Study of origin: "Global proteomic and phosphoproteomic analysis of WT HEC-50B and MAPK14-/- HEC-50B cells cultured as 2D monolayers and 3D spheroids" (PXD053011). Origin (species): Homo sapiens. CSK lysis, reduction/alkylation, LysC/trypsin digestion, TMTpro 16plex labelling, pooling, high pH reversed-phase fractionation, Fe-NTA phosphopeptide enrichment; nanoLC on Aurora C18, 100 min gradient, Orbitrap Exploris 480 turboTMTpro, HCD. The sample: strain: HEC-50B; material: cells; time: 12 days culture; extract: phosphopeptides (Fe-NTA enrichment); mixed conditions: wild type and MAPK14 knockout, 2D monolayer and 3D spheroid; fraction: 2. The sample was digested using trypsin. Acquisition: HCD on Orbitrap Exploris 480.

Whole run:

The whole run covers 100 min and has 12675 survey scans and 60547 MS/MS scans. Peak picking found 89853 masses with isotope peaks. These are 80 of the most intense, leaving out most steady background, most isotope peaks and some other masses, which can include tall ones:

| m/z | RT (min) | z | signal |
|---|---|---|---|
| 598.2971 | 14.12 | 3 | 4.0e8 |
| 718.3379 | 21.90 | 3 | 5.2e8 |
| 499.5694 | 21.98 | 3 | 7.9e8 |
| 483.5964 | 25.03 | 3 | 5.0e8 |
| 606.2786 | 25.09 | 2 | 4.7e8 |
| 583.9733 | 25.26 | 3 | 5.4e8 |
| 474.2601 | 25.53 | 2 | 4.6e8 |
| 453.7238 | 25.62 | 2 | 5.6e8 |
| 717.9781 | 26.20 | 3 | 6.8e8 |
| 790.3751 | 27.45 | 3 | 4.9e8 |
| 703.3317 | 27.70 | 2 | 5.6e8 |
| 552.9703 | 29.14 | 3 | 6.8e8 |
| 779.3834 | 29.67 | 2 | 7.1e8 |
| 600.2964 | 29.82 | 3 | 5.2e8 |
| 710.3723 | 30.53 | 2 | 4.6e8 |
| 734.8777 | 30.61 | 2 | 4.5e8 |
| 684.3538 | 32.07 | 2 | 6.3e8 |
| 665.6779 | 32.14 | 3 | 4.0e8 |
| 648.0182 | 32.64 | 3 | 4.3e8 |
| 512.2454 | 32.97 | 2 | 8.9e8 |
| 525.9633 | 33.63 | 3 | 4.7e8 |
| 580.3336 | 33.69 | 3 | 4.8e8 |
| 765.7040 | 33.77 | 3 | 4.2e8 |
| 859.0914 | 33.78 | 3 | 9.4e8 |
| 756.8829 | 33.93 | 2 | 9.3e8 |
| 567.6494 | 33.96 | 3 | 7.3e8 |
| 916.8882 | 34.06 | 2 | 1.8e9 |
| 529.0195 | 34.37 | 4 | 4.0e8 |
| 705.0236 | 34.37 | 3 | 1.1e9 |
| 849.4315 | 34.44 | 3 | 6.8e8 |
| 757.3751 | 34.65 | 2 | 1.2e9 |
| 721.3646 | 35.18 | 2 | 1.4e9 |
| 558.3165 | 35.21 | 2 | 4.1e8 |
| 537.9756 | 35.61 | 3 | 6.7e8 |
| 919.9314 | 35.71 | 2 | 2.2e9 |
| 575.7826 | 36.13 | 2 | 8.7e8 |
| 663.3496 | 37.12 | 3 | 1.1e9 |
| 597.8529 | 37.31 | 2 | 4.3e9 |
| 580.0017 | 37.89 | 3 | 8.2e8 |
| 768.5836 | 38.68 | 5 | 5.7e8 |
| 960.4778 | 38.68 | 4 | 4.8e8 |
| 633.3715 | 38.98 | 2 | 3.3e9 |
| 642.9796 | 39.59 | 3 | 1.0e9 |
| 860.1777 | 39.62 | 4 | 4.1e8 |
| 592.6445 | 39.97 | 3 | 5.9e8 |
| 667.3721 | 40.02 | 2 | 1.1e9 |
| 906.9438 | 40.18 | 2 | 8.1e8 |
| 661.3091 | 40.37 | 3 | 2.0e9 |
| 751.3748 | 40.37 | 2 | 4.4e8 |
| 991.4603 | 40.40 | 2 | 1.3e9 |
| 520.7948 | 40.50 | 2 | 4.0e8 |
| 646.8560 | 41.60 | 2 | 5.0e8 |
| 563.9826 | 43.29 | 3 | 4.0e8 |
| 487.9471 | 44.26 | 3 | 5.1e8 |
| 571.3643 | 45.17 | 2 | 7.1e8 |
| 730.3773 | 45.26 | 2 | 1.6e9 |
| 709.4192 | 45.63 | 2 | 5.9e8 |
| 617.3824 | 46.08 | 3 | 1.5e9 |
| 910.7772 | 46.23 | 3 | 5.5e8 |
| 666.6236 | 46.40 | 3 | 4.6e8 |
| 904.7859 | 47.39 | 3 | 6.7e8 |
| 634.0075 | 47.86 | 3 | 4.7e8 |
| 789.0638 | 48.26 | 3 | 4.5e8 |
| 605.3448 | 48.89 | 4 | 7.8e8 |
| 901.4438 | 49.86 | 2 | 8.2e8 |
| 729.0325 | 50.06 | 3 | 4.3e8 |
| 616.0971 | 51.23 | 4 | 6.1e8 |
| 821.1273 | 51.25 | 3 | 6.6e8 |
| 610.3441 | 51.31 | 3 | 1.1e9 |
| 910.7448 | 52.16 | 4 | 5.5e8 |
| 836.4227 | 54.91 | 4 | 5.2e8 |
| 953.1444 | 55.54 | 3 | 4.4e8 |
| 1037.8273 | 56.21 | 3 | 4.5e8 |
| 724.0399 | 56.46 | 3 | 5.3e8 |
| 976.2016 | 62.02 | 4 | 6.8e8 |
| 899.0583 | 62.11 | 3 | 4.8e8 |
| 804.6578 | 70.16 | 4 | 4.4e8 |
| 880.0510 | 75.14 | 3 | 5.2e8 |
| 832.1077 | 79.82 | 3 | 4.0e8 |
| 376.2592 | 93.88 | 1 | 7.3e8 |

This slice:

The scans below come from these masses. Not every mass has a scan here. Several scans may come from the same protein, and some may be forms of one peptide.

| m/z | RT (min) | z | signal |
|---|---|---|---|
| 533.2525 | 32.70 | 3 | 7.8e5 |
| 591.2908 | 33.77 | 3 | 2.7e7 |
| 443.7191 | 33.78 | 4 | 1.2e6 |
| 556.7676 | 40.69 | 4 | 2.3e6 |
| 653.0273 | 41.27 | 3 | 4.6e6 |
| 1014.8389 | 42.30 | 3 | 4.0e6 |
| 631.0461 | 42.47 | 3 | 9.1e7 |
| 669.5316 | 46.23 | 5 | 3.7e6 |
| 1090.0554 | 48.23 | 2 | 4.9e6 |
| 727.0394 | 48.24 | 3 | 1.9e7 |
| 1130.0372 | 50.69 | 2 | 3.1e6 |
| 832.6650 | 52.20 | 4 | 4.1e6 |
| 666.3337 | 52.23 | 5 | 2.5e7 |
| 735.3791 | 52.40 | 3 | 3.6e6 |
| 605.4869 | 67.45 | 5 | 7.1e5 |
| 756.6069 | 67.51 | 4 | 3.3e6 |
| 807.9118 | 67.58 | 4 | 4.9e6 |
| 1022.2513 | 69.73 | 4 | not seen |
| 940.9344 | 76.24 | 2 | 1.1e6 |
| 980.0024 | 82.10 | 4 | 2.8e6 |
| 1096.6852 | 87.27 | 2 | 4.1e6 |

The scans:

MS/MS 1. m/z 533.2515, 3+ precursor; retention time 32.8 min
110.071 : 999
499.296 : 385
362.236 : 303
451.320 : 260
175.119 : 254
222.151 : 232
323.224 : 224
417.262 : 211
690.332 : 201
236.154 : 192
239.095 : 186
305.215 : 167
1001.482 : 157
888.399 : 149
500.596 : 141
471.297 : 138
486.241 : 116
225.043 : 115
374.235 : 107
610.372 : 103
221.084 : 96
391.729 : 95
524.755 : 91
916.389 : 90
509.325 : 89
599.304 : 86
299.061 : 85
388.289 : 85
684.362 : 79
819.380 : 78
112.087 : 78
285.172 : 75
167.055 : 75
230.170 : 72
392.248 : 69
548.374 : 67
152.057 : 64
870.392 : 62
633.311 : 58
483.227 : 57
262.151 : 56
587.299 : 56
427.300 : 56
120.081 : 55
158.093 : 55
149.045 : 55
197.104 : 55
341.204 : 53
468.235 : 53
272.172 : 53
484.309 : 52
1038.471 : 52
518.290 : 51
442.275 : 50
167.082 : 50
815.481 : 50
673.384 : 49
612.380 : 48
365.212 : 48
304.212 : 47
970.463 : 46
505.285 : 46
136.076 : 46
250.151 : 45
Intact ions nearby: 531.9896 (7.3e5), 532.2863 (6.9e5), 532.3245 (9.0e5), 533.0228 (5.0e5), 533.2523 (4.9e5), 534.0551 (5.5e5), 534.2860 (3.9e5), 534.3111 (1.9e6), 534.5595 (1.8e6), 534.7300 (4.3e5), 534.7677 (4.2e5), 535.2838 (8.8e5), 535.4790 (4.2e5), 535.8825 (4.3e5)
Peptide call: (+304.21)-GHLS(+79.97)EGFSHSR
Confidence in the match: firm
Runners-up: none close
Annotation: Imm-H 110.071, b2 499.296, b1 362.236, y1 175.119, y6 690.332, whole tag 305.215, y9-98 1001.482, y8-98 888.399, parent-98(3+) 500.596, a2 471.297, y4 486.241, y7 819.380, Imm-R-17 112.087, y5 633.311, b6(2+) 483.227, y2 262.151, Imm-F 120.081, y1-17 158.093, b4-98(2+) 341.204, y4-18 468.235, b3 612.380, b2(2+) 250.151

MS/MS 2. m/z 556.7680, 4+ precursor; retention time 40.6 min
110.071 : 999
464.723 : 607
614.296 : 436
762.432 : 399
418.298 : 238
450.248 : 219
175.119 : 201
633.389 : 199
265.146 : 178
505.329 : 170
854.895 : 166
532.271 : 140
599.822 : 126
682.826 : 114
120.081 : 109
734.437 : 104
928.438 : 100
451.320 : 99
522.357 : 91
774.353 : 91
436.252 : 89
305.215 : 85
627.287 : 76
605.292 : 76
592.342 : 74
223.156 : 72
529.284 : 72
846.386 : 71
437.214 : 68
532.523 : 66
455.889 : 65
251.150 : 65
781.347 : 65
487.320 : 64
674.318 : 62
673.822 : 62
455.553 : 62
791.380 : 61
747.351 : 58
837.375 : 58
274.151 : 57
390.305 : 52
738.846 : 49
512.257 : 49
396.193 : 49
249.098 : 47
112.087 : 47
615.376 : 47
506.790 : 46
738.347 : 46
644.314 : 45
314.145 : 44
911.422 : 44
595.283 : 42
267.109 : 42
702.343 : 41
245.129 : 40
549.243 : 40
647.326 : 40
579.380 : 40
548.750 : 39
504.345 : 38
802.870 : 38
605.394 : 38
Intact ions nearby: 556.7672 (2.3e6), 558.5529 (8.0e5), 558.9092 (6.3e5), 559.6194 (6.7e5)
Peptide call: (+304.21)-ISQEHLADHFDS(+79.97)RER
Confidence in the match: firm
Runners-up: none close
Annotation: Imm-H 110.071, y7-98(2+) 464.723, y10-98(2+) 614.296, b4 762.432, b1 418.298, b5(2+) 450.248, y1 175.119, b3 633.389, y4-98(2+) 265.146, b2 505.329, y14-98(2+) 854.895, parent-98(4+) 532.271, b8(2+) 599.822, y11-98(2+) 682.826, Imm-F 120.081, a4 734.437, y7-98 928.438, whole tag 305.215, int. HL-28 223.156, y4-98 529.284, int. HLAD 437.214, parent-98(4+) iso1 532.523, int. HL 251.150, b2-18 487.320, y6-98 791.380, y12-98(2+) 747.351, a1 390.305, y6-98(2+) 396.193, int. EH-18 249.098, Imm-R-17 112.087, b3-18 615.376, b6(2+) 506.790, y5-98 644.314, int. EH 267.109, a3 605.394

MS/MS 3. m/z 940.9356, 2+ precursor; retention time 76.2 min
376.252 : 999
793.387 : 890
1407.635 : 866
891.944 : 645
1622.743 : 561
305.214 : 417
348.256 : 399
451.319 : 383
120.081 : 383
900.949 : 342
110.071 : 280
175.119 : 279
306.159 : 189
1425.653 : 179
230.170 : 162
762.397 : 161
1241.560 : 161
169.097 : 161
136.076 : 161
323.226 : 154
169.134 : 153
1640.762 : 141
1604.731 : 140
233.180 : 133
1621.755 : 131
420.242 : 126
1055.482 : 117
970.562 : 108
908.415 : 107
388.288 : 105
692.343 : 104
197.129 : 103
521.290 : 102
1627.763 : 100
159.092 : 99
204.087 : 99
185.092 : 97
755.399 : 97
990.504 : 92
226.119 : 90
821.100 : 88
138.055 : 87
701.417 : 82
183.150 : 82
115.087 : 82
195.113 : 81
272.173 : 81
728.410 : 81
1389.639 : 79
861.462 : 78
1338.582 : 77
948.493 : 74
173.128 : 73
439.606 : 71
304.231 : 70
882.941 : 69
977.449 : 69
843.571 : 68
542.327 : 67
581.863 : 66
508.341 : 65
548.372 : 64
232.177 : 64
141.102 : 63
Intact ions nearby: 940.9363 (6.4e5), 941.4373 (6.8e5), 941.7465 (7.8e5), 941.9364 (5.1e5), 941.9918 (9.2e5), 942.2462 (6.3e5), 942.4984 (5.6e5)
Peptide call: (+304.21)-APS(+79.97)WFDTGLSEMR
Confidence in the match: firm
Runners-up: none close
Annotation: b1 376.252, y7 793.387, y12-98 1407.635, parent-98(2+) 891.944, whole tag 305.214, a1 348.256, Imm-F 120.081, y1 175.119, y2 306.159, y10 1241.560, y9 1055.482, y8 908.415, y6 692.343, Imm-W 159.092, b6-98 990.504, b4-98 728.410, b3-98 542.327

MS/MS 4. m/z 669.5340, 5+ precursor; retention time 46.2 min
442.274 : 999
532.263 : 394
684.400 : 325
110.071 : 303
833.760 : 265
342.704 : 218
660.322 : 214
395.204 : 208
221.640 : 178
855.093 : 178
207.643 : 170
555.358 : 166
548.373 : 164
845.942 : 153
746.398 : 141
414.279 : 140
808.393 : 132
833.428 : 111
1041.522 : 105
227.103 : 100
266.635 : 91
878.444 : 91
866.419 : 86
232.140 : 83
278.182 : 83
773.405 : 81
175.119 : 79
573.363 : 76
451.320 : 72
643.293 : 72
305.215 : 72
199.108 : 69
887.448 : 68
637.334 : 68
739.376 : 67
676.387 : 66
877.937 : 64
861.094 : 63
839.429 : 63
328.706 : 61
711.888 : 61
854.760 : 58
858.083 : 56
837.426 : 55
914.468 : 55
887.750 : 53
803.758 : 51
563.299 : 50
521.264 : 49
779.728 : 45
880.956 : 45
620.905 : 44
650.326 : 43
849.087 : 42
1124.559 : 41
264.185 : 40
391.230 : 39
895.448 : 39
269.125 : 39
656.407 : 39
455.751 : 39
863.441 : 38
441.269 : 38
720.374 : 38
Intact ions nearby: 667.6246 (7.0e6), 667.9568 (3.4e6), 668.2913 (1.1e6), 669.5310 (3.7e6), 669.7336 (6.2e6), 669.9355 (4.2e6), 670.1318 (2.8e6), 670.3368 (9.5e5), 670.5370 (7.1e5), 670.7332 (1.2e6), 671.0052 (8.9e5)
Peptide call: (+304.21)-HIEPELAGRDS(+79.97)PIRAEM(+15.99)PGNLQHYGR
Confidence in the match: firm
Runners-up: none close
Annotation: b1 442.274, y4 532.263, b3 684.400, Imm-H 110.071, b3(2+) 342.704, y5 660.322, y3 395.204, b1(2+) 221.640, b2 555.358, y15-64(2+) 845.942, b11-98(2+) 746.398, a1 414.279, y9 1041.522, int. EP 227.103, y4(2+) 266.635, y15(2+) iso1 878.444, y2 232.140, b2(2+) 278.182, y6 773.405, y1 175.119, y5-17 643.293, whole tag 305.215, int. EP-28 199.108, y7 887.448, y15(2+) 877.937, b10(2+) 711.888, y9(2+) 521.264, y10-64 1124.559, b4(2+) 391.230, b21(3+) 895.448, int. PGN 269.125, a3 656.407, b5(2+) 455.751

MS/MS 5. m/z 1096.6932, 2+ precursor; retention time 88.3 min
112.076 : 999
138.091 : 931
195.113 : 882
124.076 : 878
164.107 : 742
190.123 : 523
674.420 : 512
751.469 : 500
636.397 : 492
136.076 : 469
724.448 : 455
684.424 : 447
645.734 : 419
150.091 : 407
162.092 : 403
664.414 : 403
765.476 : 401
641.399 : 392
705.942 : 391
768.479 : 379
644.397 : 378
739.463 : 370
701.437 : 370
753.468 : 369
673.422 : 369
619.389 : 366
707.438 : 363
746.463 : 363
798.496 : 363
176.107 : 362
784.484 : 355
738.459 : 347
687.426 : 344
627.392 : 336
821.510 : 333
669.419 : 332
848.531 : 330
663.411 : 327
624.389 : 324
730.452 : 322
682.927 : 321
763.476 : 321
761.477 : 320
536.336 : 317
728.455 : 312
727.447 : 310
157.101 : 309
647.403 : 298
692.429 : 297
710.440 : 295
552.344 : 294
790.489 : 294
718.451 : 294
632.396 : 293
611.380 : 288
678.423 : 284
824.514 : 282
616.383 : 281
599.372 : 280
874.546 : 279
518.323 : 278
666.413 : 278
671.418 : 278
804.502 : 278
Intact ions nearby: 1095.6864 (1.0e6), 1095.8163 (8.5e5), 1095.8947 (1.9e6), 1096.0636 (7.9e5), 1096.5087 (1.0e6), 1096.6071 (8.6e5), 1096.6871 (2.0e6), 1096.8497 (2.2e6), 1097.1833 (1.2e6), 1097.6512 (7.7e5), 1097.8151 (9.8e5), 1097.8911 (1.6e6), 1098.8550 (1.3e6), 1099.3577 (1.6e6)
Peptide call: unassigned

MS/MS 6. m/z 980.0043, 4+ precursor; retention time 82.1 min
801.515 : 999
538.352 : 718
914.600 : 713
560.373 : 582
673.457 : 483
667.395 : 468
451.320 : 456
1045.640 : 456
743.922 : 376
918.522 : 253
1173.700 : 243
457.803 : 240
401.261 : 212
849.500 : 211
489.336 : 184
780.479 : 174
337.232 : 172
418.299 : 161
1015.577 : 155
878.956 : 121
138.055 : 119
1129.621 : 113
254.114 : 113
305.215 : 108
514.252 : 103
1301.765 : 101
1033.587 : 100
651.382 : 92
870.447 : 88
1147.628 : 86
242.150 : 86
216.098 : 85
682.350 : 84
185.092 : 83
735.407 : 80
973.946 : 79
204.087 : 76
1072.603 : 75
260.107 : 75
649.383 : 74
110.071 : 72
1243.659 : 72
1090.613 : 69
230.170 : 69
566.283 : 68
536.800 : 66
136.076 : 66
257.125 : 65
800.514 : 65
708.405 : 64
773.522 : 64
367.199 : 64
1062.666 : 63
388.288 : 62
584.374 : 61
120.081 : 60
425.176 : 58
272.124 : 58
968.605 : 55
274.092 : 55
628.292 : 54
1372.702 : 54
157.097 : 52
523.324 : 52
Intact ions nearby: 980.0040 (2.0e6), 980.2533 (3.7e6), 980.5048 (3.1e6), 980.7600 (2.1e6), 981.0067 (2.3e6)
Peptide call: (+304.21)-LAALQLMQQNASQLETPSSLENGGPSS(+79.97)LESK(+304.21)
Confidence in the match: good
Runners-up: (+304.21)-LAALQLMQQNASQLETPSSLENGGPS(+79.97)SLESK(+304.21), speculative
The doubt is over which residue is modified.
Annotation for the leading candidate: b5 801.515, y2 538.352, b6 914.600, b3 560.373, b4 673.457, y3 667.395, y1 451.320, b7 1045.640, b8 1173.700, y5-98 849.500, b2 489.336, y4 780.479, b1 418.299, int. PSS-18 254.114, whole tag 305.215, int. PSSLE 514.252, b9 1301.765, y7-98 1033.587, y9-98 1147.628, int. LQ 242.150, int. SQ 216.098, int. PS 185.092, int. MQ 260.107, y3-18 649.383, y8-98 1090.613, y7(2+) 566.283, int. QQ 257.125, a5 773.522, int. PSS 272.124, int. PSSLEN 628.292, int. PS-28 157.097

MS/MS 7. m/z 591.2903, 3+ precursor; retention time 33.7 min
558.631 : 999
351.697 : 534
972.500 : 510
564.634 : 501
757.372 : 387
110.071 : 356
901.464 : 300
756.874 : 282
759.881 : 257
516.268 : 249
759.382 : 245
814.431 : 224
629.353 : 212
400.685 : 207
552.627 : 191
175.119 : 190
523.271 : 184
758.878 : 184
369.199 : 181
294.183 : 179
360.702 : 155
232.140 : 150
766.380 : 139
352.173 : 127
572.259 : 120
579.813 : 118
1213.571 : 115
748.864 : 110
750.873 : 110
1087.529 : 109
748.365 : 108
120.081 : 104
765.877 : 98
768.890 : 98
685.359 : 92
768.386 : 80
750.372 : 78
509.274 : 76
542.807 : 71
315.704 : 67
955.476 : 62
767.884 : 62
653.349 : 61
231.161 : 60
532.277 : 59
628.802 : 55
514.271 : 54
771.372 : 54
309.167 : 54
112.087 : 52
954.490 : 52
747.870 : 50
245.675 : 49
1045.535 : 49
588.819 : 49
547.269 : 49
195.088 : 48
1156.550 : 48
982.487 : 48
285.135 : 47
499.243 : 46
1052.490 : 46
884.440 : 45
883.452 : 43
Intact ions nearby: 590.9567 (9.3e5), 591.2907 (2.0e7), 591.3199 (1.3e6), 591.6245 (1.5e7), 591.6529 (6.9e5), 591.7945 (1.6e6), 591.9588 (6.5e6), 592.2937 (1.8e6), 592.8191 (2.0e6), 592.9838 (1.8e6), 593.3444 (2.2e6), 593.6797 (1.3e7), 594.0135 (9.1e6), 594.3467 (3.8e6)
Peptide call: (+304.21)-RGS(+79.97)DASGQLFHGR
Confidence in the match: firm
Runners-up: none close
Annotation: parent-98(3+) 558.631, b4-98(2+) 351.697, y9 972.500, Imm-H 110.071, y8 901.464, y4 516.268, y7 814.431, y5 629.353, b4(2+) 400.685, y1 175.119, b8-98(2+) 523.271, y3 369.199, b3-98(2+) 294.183, y2 232.140, y3-17 352.173, b8(2+) 572.259, b9-98(2+) 579.813, y12-98 1213.571, y10 1087.529, Imm-F 120.081, y9-17 955.476, b10-98(2+) 653.349, b1(2+) 231.161, b9(2+) 628.802, Imm-R-17 112.087, y9-18 954.490, b8-98 1045.535, int. HG 195.088, y11-98 1156.550, int. FH 285.135, y4-17 499.243, y8-17 884.440, y8-18 883.452

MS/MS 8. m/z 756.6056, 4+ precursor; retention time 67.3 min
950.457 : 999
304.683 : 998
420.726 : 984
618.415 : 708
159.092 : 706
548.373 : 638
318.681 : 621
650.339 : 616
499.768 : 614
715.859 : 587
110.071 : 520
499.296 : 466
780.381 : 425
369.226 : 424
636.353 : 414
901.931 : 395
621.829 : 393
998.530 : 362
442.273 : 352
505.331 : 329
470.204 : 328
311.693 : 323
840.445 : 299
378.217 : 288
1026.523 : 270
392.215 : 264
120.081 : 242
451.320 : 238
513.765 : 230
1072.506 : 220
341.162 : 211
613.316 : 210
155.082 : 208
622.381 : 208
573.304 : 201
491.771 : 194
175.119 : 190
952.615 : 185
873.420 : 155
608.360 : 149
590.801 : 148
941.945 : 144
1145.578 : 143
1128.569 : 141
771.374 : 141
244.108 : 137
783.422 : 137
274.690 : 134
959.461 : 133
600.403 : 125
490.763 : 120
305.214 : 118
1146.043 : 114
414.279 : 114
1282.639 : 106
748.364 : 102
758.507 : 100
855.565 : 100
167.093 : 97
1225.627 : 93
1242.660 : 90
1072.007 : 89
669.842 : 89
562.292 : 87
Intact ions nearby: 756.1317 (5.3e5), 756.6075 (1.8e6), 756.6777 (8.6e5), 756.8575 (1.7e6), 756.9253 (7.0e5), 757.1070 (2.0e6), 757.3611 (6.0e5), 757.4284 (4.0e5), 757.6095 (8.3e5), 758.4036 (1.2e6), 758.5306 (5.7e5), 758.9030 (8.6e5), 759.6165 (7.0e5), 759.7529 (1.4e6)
Peptide call: (+304.21)-HGHFGWPGWEMGPPGNWS(+79.97)PRPPR
Confidence in the match: firm
Runners-up: none close
Annotation: y17-98(2+) 950.457, b5(2+) 420.726, Imm-W 159.092, b3(2+) 318.681, y12-98(2+) 650.339, y13-98(2+) 715.859, Imm-H 110.071, b2 499.296, y14-98(2+) 780.381, y3 369.226, b3 636.353, y16-98(2+) 901.931, y11-98(2+) 621.829, a6 998.530, b1 442.273, int. PGWE 470.204, y5(2+) 311.693, b5 840.445, b6 1026.523, b4(2+) 392.215, Imm-F 120.081, b6(2+) 513.765, y19-98(2+) iso1 1072.506, int. GWP 341.162, int. PG 155.082, y5 622.381, y10-98(2+) 573.304, y1 175.119, y15-98(2+) 873.420, a3 608.360, b8(2+) 590.801, int. GW 244.108, b4 783.422, whole tag 305.214, a1 414.279, b10(2+) 748.364, y11-98 1242.660, y19-98(2+) 1072.007, b7(2+) 562.292

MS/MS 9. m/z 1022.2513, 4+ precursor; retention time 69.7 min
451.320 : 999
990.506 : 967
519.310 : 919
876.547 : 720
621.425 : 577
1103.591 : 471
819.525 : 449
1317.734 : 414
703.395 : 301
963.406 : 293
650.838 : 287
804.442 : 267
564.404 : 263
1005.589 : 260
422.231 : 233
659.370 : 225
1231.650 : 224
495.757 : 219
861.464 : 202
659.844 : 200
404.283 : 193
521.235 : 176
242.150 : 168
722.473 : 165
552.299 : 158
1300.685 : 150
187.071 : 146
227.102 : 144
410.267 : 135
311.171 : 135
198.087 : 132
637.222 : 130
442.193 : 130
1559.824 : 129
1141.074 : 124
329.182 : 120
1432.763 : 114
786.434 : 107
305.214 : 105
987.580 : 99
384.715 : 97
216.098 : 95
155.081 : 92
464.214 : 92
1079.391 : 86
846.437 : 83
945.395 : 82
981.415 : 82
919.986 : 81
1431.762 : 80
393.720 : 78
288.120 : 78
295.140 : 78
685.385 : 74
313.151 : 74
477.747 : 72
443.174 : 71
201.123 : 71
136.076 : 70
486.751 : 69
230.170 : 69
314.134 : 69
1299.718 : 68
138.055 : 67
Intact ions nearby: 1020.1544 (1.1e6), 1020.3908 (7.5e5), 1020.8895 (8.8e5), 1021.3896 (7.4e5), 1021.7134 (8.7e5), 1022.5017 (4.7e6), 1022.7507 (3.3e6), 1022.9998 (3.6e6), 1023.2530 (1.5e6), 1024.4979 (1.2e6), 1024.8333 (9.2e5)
Peptide call: (+304.21)-VDPSTGELQSLQMPES(+79.97)EGPSSLDPSQEGPTGLK(+304.21)
Confidence in the match: speculative
Runners-up: (+304.21)-VDPSTGELQSLQMPESEGPS(+79.97)SLDPSQEGPTGLK(+304.21), speculative; (+304.21)-VDPSTGELQSLQMPESEGPSS(+79.97)LDPSQEGPTGLK(+304.21), speculative
The doubt is over which residue is modified.
Annotation for the leading candidate: y1 451.320, b7 990.506, b2 519.310, y6 876.547, y3 621.425, b8 1103.591, y5 819.525, y10 1317.734, b4 703.395, b5 804.442, y2 564.404, y7 1005.589, y10(2+) 659.370, b9 1231.650, b6 861.464, b1 404.283, int. LQ 242.150, y4 722.473, int. GE 187.071, int. PE 227.102, y5(2+) 410.267, int. LQS-18 311.171, int. QS-18 198.087, int. PSQE 442.193, b12 1559.824, int. LQS 329.182, y11 1432.763, b5-18 786.434, whole tag 305.214, y7-18 987.580, int. QS 216.098, int. GP 155.081, b11 1431.762, int. TGE 288.120, int. PSQ-18 295.140, b4-18 685.385, int. PSQ 313.151, int. SL 201.123, y10-18 1299.718

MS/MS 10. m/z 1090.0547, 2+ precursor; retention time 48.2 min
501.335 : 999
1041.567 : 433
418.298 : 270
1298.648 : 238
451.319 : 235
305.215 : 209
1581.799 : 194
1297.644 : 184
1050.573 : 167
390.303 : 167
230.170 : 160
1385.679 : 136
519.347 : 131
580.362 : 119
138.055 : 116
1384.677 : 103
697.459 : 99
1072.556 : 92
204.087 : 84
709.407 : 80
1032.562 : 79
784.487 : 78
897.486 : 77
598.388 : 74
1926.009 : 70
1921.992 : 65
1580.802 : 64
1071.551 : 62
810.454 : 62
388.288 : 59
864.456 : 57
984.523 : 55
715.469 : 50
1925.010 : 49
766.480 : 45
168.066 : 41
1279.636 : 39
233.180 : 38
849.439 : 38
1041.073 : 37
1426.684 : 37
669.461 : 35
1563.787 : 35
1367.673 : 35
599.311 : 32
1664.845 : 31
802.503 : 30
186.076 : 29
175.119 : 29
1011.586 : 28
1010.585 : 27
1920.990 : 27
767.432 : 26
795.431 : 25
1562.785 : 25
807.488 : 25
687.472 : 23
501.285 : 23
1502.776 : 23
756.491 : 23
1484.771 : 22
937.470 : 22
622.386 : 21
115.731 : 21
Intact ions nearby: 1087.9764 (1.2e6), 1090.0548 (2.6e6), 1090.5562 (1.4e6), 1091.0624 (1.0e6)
Peptide call: (+304.21)-LT(+79.97)PVSPESSSTEEK(+304.21)
Confidence in the match: firm
Runners-up: none close
Annotation: b2-98 501.335, b1 418.298, y9 iso1 1298.648, y1 451.319, whole tag 305.215, y9 1297.644, a1 390.303, y10 iso1 1385.679, y2 580.362, y10 1384.677, b4-98 697.459, y3 709.407, b5-98 784.487, y5 897.486, b3-98 598.388, y12 1580.802, y7 1071.551, y4 810.454, b5-18 864.456, y6 984.523, y9-18 1279.636, parent-98(2+) 1041.073, y12-18 iso1 1563.787, b2 599.311, b7-98 iso1 1011.586, b7-98 1010.585, b4 795.431, y12-18 1562.785

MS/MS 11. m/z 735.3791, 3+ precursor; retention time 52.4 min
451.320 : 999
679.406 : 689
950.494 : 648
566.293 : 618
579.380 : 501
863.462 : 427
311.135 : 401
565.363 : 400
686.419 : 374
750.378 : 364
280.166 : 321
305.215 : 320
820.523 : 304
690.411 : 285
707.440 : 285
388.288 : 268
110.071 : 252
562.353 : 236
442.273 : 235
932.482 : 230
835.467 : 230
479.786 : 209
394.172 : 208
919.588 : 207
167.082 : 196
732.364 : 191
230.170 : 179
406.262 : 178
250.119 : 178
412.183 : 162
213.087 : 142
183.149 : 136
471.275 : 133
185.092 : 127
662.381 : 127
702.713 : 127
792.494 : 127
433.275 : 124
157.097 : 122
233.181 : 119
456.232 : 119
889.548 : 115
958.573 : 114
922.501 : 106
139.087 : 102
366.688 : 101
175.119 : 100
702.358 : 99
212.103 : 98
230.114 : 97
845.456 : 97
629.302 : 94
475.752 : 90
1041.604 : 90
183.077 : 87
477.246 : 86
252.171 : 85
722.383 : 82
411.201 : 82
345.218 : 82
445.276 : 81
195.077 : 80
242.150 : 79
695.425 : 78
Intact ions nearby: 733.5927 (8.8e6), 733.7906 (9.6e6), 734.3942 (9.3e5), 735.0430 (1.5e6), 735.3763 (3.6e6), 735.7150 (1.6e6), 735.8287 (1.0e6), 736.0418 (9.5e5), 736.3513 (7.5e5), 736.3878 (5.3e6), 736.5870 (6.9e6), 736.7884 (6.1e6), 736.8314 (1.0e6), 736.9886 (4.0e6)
Peptide call: (+304.21)-TC(+57.02)PSLSPTS(+79.97)PLNNK(+304.21)
Confidence in the match: firm
Runners-up: none close
Annotation: y1 451.320, y3 679.406, b6 950.494, b2 566.293, b5 863.462, y2 565.363, b4 750.378, whole tag 305.215, b6-18 932.482, a5 835.467, y6-98(2+) 479.786, int. PS-18 167.082, b4-18 732.364, b1 406.262, int. PS 185.092, y3-17 662.381, y4 792.494, int. PS-28 157.097, y5 889.548, y6-98 958.573, a6 922.501, b5-18 845.456, a4 722.383, y5(2+) 445.276

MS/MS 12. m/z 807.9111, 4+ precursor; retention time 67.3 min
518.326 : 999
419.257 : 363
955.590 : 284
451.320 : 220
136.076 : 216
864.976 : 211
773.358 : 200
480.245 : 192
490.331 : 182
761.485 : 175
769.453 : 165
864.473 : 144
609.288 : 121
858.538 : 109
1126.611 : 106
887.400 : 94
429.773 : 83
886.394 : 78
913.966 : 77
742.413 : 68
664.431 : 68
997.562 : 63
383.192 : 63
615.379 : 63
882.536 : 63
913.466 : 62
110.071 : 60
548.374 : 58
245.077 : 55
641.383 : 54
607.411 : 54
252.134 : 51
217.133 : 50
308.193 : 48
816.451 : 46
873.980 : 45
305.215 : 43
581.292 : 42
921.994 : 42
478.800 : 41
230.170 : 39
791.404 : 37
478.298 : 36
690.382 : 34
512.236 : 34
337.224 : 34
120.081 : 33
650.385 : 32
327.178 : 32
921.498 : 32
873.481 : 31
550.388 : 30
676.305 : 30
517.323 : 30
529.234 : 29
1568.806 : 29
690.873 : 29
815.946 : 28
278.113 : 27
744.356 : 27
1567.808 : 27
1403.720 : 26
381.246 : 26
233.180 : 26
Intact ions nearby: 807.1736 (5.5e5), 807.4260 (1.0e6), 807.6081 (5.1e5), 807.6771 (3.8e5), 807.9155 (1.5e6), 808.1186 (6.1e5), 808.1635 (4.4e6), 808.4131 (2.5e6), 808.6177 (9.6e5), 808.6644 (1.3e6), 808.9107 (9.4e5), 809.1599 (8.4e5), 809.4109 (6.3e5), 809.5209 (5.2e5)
Peptide call: (+304.21)-NVPPGLDEYNPFSDSRT(+79.97)PPPGGVK(+304.21)
Confidence in the match: fair
Runners-up: (+304.21)-NVPPGLDEYNPFSDS(+79.97)RTPPPGGVK(+304.21), speculative; (+304.21)-NVPPGLDEYNPFS(+79.97)DSRTPPPGGVK(+304.21), speculative
The doubt is over which residue is modified.
Annotation for the leading candidate: b2 518.326, b1 419.257, y7 955.590, y1 451.320, Imm-Y 136.076, y14-98(2+) iso1 864.976, int. PPGLD 480.245, a2 490.331, y5 761.485, b5 769.453, y14-98(2+) 864.473, int. PPGLDE 609.288, y6 858.538, b8 1126.611, y6(2+) 429.773, y14(2+) iso1 913.966, y12-98(2+) 742.413, y4 664.431, b7 997.562, int. PGLD 383.192, b3 615.379, b6 882.536, y14(2+) 913.466, int. DE 245.077, y10-98(2+) 641.383, y3 607.411, int. PPG 252.134, y13-98(2+) iso1 816.451, whole tag 305.215, y15-98(2+) iso1 921.994, y7(2+) iso1 478.800, y12(2+) 791.404, y7(2+) 478.298, int. PGLDE 512.236, Imm-F 120.081, y15-98(2+) 921.498, y2 550.388, y13-98(2+) 815.946, int. YN 278.113, b10 1403.720, y5(2+) 381.246

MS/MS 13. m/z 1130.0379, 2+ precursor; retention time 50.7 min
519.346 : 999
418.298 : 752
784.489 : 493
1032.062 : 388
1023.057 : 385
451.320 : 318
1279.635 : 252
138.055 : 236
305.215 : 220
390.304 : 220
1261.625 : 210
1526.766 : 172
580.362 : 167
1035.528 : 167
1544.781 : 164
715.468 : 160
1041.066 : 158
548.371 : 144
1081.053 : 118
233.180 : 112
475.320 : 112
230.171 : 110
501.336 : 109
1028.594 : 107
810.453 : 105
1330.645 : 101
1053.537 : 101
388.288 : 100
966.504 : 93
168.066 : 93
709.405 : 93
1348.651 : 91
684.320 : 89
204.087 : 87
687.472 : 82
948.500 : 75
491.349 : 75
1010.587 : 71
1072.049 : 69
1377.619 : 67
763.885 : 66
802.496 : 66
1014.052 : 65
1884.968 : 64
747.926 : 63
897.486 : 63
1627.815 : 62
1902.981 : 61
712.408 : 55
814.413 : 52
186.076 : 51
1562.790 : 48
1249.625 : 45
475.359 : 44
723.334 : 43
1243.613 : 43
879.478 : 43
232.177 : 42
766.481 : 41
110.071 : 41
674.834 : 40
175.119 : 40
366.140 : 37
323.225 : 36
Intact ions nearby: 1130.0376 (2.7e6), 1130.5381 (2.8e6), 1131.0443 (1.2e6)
Compared with scan 10, this peptide measures about 79.97 Da heavier. The peaks in common include scan 10's b1, y1, y2, y3, y4 and y5. Moved by the same mass: that scan's y9 to 1377.619.
Peptide call: (+304.21)-LTPVS(+79.97)PESS(+79.97)STEEK(+304.21)
Confidence in the match: fair
Runners-up: (+304.21)-LTPVS(+79.97)PES(+79.97)SSTEEK(+304.21), speculative; (+304.21)-LTPVS(+79.97)PESSS(+79.97)TEEK(+304.21), speculative
The doubt is over which residue is modified.
Annotation for the leading candidate: b2 519.346, b1 418.298, b5-98 784.489, y1 451.320, y9-98 1279.635, whole tag 305.215, a1 390.304, y2 580.362, b4 715.468, parent-98(2+) 1081.053, b2-18 501.336, y4 810.453, y7-98 1053.537, y6-98 966.504, y3 709.405, a4 687.472, a2 491.349, b7-98 1010.587, y9 1377.619, y5 897.486, y5-18 879.478

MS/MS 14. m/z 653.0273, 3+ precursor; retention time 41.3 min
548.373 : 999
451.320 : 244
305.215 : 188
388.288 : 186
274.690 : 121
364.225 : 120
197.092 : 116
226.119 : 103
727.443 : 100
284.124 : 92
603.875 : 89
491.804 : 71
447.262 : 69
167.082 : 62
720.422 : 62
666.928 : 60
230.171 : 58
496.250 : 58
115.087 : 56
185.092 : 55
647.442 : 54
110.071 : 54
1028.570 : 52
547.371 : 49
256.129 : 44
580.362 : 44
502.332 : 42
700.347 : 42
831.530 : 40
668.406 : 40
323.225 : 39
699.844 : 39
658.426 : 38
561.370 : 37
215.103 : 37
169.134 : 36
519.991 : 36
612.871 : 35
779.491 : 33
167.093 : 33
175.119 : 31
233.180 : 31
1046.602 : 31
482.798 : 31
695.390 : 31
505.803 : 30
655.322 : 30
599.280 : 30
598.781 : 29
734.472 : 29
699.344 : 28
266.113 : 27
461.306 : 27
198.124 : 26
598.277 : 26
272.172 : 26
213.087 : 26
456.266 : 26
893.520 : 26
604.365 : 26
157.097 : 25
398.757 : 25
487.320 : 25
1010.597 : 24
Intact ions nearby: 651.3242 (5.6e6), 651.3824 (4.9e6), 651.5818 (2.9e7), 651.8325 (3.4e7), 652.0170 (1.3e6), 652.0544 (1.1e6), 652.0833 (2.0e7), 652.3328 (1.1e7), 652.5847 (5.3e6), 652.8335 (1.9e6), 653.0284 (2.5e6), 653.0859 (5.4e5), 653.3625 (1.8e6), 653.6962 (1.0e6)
Peptide call: (+42.01)-ATSPQK(+304.21)S(+79.97)PSVPK(+304.21)
Confidence in the match: firm
Runners-up: none close
Annotation: y2 548.373, y1 451.320, whole tag 305.215, y2(2+) 274.690, b2-18 197.092, int. PQ 226.119, b3-18 284.124, int. SP-18 167.082, y7-98(2+) 666.928, int. SP 185.092, y3 647.442, b7-98 1028.570, y5 831.530, int. PQK(+304.21) 658.426, int. QK(+304.21) 561.370, b2 215.103, y9-98(2+) 779.491, y4 734.472, int. PQ-28 198.124, int. SP-28 157.097

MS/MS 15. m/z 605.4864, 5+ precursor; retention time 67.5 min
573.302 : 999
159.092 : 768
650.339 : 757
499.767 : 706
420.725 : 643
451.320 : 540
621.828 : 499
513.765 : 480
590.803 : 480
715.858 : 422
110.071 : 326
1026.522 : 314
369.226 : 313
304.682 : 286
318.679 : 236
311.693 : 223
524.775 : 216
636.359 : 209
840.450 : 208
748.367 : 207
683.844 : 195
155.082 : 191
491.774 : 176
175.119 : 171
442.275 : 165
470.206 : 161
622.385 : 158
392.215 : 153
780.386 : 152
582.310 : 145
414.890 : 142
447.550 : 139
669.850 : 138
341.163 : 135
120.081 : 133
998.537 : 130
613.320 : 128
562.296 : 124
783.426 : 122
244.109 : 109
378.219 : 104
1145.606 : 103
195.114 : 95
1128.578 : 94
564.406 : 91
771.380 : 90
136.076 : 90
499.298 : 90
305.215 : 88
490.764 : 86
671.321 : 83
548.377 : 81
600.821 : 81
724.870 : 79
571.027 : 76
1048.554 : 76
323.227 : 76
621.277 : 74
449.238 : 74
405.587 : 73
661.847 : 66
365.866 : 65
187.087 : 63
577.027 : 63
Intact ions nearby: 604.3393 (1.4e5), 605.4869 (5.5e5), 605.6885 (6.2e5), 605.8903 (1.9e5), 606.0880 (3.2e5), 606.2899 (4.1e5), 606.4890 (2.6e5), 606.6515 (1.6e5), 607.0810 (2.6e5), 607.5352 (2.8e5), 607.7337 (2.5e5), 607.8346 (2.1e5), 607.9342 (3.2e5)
Same neutral mass as scan 8, at another charge and at about the same time. The peaks in common include scan 8's b6(2+), b7(2+), b8(2+), b10(2+), y1, y3, y5 and y5(2+).
Peptide call: (+304.21)-HGHFGWPGWEMGPPGNWS(+79.97)PRPPR
Confidence in the match: firm
Runners-up: none close
Annotation: y10-98(2+) 573.302, Imm-W 159.092, y12-98(2+) 650.339, b5(2+) 420.725, y11-98(2+) 621.828, b6(2+) 513.765, b8(2+) 590.803, y13-98(2+) 715.858, Imm-H 110.071, b6 1026.522, y3 369.226, b3(2+) 318.679, y5(2+) 311.693, y9-98(2+) 524.775, b3 636.359, b5 840.450, b10(2+) 748.367, b9(2+) 683.844, int. PG 155.082, y1 175.119, b1 442.275, int. PGWE 470.206, y5 622.385, b4(2+) 392.215, y14-98(2+) 780.386, y11(3+) 447.550, int. GWP 341.163, Imm-F 120.081, a6 998.537, b7(2+) 562.296, b4 783.426, int. GW 244.109, y10-98 1145.606, int. PP 195.114, y6-18 771.380, b2 499.298, whole tag 305.215, y9-98 1048.554

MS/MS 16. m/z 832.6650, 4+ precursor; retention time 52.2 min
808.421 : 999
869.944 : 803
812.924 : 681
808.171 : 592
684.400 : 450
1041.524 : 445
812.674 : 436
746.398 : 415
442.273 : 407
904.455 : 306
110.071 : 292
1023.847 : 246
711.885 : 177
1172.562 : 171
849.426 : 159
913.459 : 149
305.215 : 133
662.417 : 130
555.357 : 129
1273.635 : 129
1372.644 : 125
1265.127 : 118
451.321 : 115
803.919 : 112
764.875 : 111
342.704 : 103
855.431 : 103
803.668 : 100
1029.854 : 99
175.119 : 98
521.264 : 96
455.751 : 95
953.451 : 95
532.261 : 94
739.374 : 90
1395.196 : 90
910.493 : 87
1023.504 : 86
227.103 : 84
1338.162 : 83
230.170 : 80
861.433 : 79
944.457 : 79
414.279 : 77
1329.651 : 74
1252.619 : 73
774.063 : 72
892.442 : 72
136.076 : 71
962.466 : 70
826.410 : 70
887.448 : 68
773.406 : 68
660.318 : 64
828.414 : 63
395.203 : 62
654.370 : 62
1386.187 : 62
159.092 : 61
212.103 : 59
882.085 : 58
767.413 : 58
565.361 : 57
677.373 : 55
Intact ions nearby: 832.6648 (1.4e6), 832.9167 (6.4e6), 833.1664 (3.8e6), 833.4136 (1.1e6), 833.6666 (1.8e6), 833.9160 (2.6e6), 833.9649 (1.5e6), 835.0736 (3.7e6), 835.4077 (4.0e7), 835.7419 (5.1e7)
Against scan 4, the neutral mass is about 16.00 Da lighter. Recurring here: scan 4's y1, y3, y4, y5, y6, y7, y9 and y9(2+). Shifted by that mass, divided by the ion's charge: scan 4's y15(2+) to 869.944.
Peptide call: (+304.21)-HIEPELAGRDS(+79.97)PIRAEMPGNLQHYGR
Confidence in the match: firm
Runners-up: none close
Annotation: parent-98(4+) iso1 808.421, y15(2+) 869.944, parent-98(4+) 808.171, b3 684.400, y9 1041.524, b11-98(2+) 746.398, b1 442.273, y16-98(2+) 904.455, Imm-H 110.071, b10(2+) 711.885, y10 1172.562, whole tag 305.215, b2 555.357, y23-98(2+) 1273.635, y12 1372.644, y13(2+) 764.875, b3(2+) 342.704, y1 175.119, y9(2+) 521.264, b5(2+) 455.751, y16(2+) 953.451, y4 532.261, b5 910.493, int. EP 227.103, y24-98(2+) 1338.162, y15-17(2+) 861.433, a1 414.279, Imm-Y 136.076, y7 887.448, y6 773.406, y5 660.318, parent-17(4+) 828.414, y3 395.203, b9(2+) 654.370, y23(3+) 882.085

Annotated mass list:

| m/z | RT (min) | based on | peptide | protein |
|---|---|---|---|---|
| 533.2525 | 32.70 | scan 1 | (+304.21)-GHLS(+79.97)EGFSHSR | SQSTM1 |
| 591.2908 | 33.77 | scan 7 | (+304.21)-RGS(+79.97)DASGQLFHGR | PLCG1 |
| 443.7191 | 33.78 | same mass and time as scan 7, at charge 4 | (+304.21)-RGS(+79.97)DASGQLFHGR | PLCG1 |
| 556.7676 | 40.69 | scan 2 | (+304.21)-ISQEHLADHFDS(+79.97)RER | PLCG1 |
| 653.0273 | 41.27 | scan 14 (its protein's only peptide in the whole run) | (+42.01)-ATSPQK(+304.21)S(+79.97)PSVPK(+304.21) | PARVA (rests on one peptide) |
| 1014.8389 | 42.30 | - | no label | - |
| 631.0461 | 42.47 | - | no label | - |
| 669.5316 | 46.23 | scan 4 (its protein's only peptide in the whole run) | (+304.21)-HIEPELAGRDS(+79.97)PIRAEM(+15.99)PGNLQHYGR | CCZ1 (rests on one peptide) |
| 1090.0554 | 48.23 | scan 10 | (+304.21)-LT(+79.97)PVSPESSSTEEK(+304.21) | SQSTM1 |
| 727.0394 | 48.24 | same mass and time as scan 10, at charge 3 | (+304.21)-LT(+79.97)PVSPESSSTEEK(+304.21) | SQSTM1 |
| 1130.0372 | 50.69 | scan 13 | (+304.21)-LTPVS(+79.97)PESS(+79.97)STEEK(+304.21) (site uncertain) | SQSTM1 |
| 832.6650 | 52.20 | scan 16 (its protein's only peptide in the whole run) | (+304.21)-HIEPELAGRDS(+79.97)PIRAEMPGNLQHYGR | CCZ1 (rests on one peptide) |
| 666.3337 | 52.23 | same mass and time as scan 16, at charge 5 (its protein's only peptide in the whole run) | (+304.21)-HIEPELAGRDS(+79.97)PIRAEMPGNLQHYGR | CCZ1 (rests on one peptide) |
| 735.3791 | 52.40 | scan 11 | (+304.21)-TC(+57.02)PSLSPTS(+79.97)PLNNK(+304.21) | PIAS1 |
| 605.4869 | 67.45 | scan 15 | (+304.21)-HGHFGWPGWEMGPPGNWS(+79.97)PRPPR | SQSTM1 |
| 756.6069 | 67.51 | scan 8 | (+304.21)-HGHFGWPGWEMGPPGNWS(+79.97)PRPPR | SQSTM1 |
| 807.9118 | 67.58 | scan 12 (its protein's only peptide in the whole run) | (+304.21)-NVPPGLDEYNPFSDSRT(+79.97)PPPGGVK(+304.21) (site uncertain) | SCAMP1 (rests on one peptide) |
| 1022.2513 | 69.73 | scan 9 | (+304.21)-VDPSTGELQSLQMPES(+79.97)EGPSSLDPSQEGPTGLK(+304.21) (site uncertain) | SQSTM1 |
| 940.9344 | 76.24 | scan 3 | (+304.21)-APS(+79.97)WFDTGLSEMR | CRYAB |
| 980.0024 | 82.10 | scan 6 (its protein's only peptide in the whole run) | (+304.21)-LAALQLMQQNASQLETPSSLENGGPSS(+79.97)LESK(+304.21) (site uncertain) | CLUH (rests on one peptide) |
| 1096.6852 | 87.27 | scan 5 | no label | - |

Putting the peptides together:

- Scans 1, 8, 9, 10, 13 and 15: 4 peptides of Sequestosome-1 (SQSTM1, Q13501). These scans cover residues 173-183, 190-212, 268-281 and 346-378 of its 440 residues.
- Scans 2 and 7: 2 peptides of 1-phosphatidylinositol 4,5-bisphosphate phosphodiesterase gamma-1 (PLCG1, P19174). These scans cover residues 1231-1243 and 1262-1276 of its 1290 residues.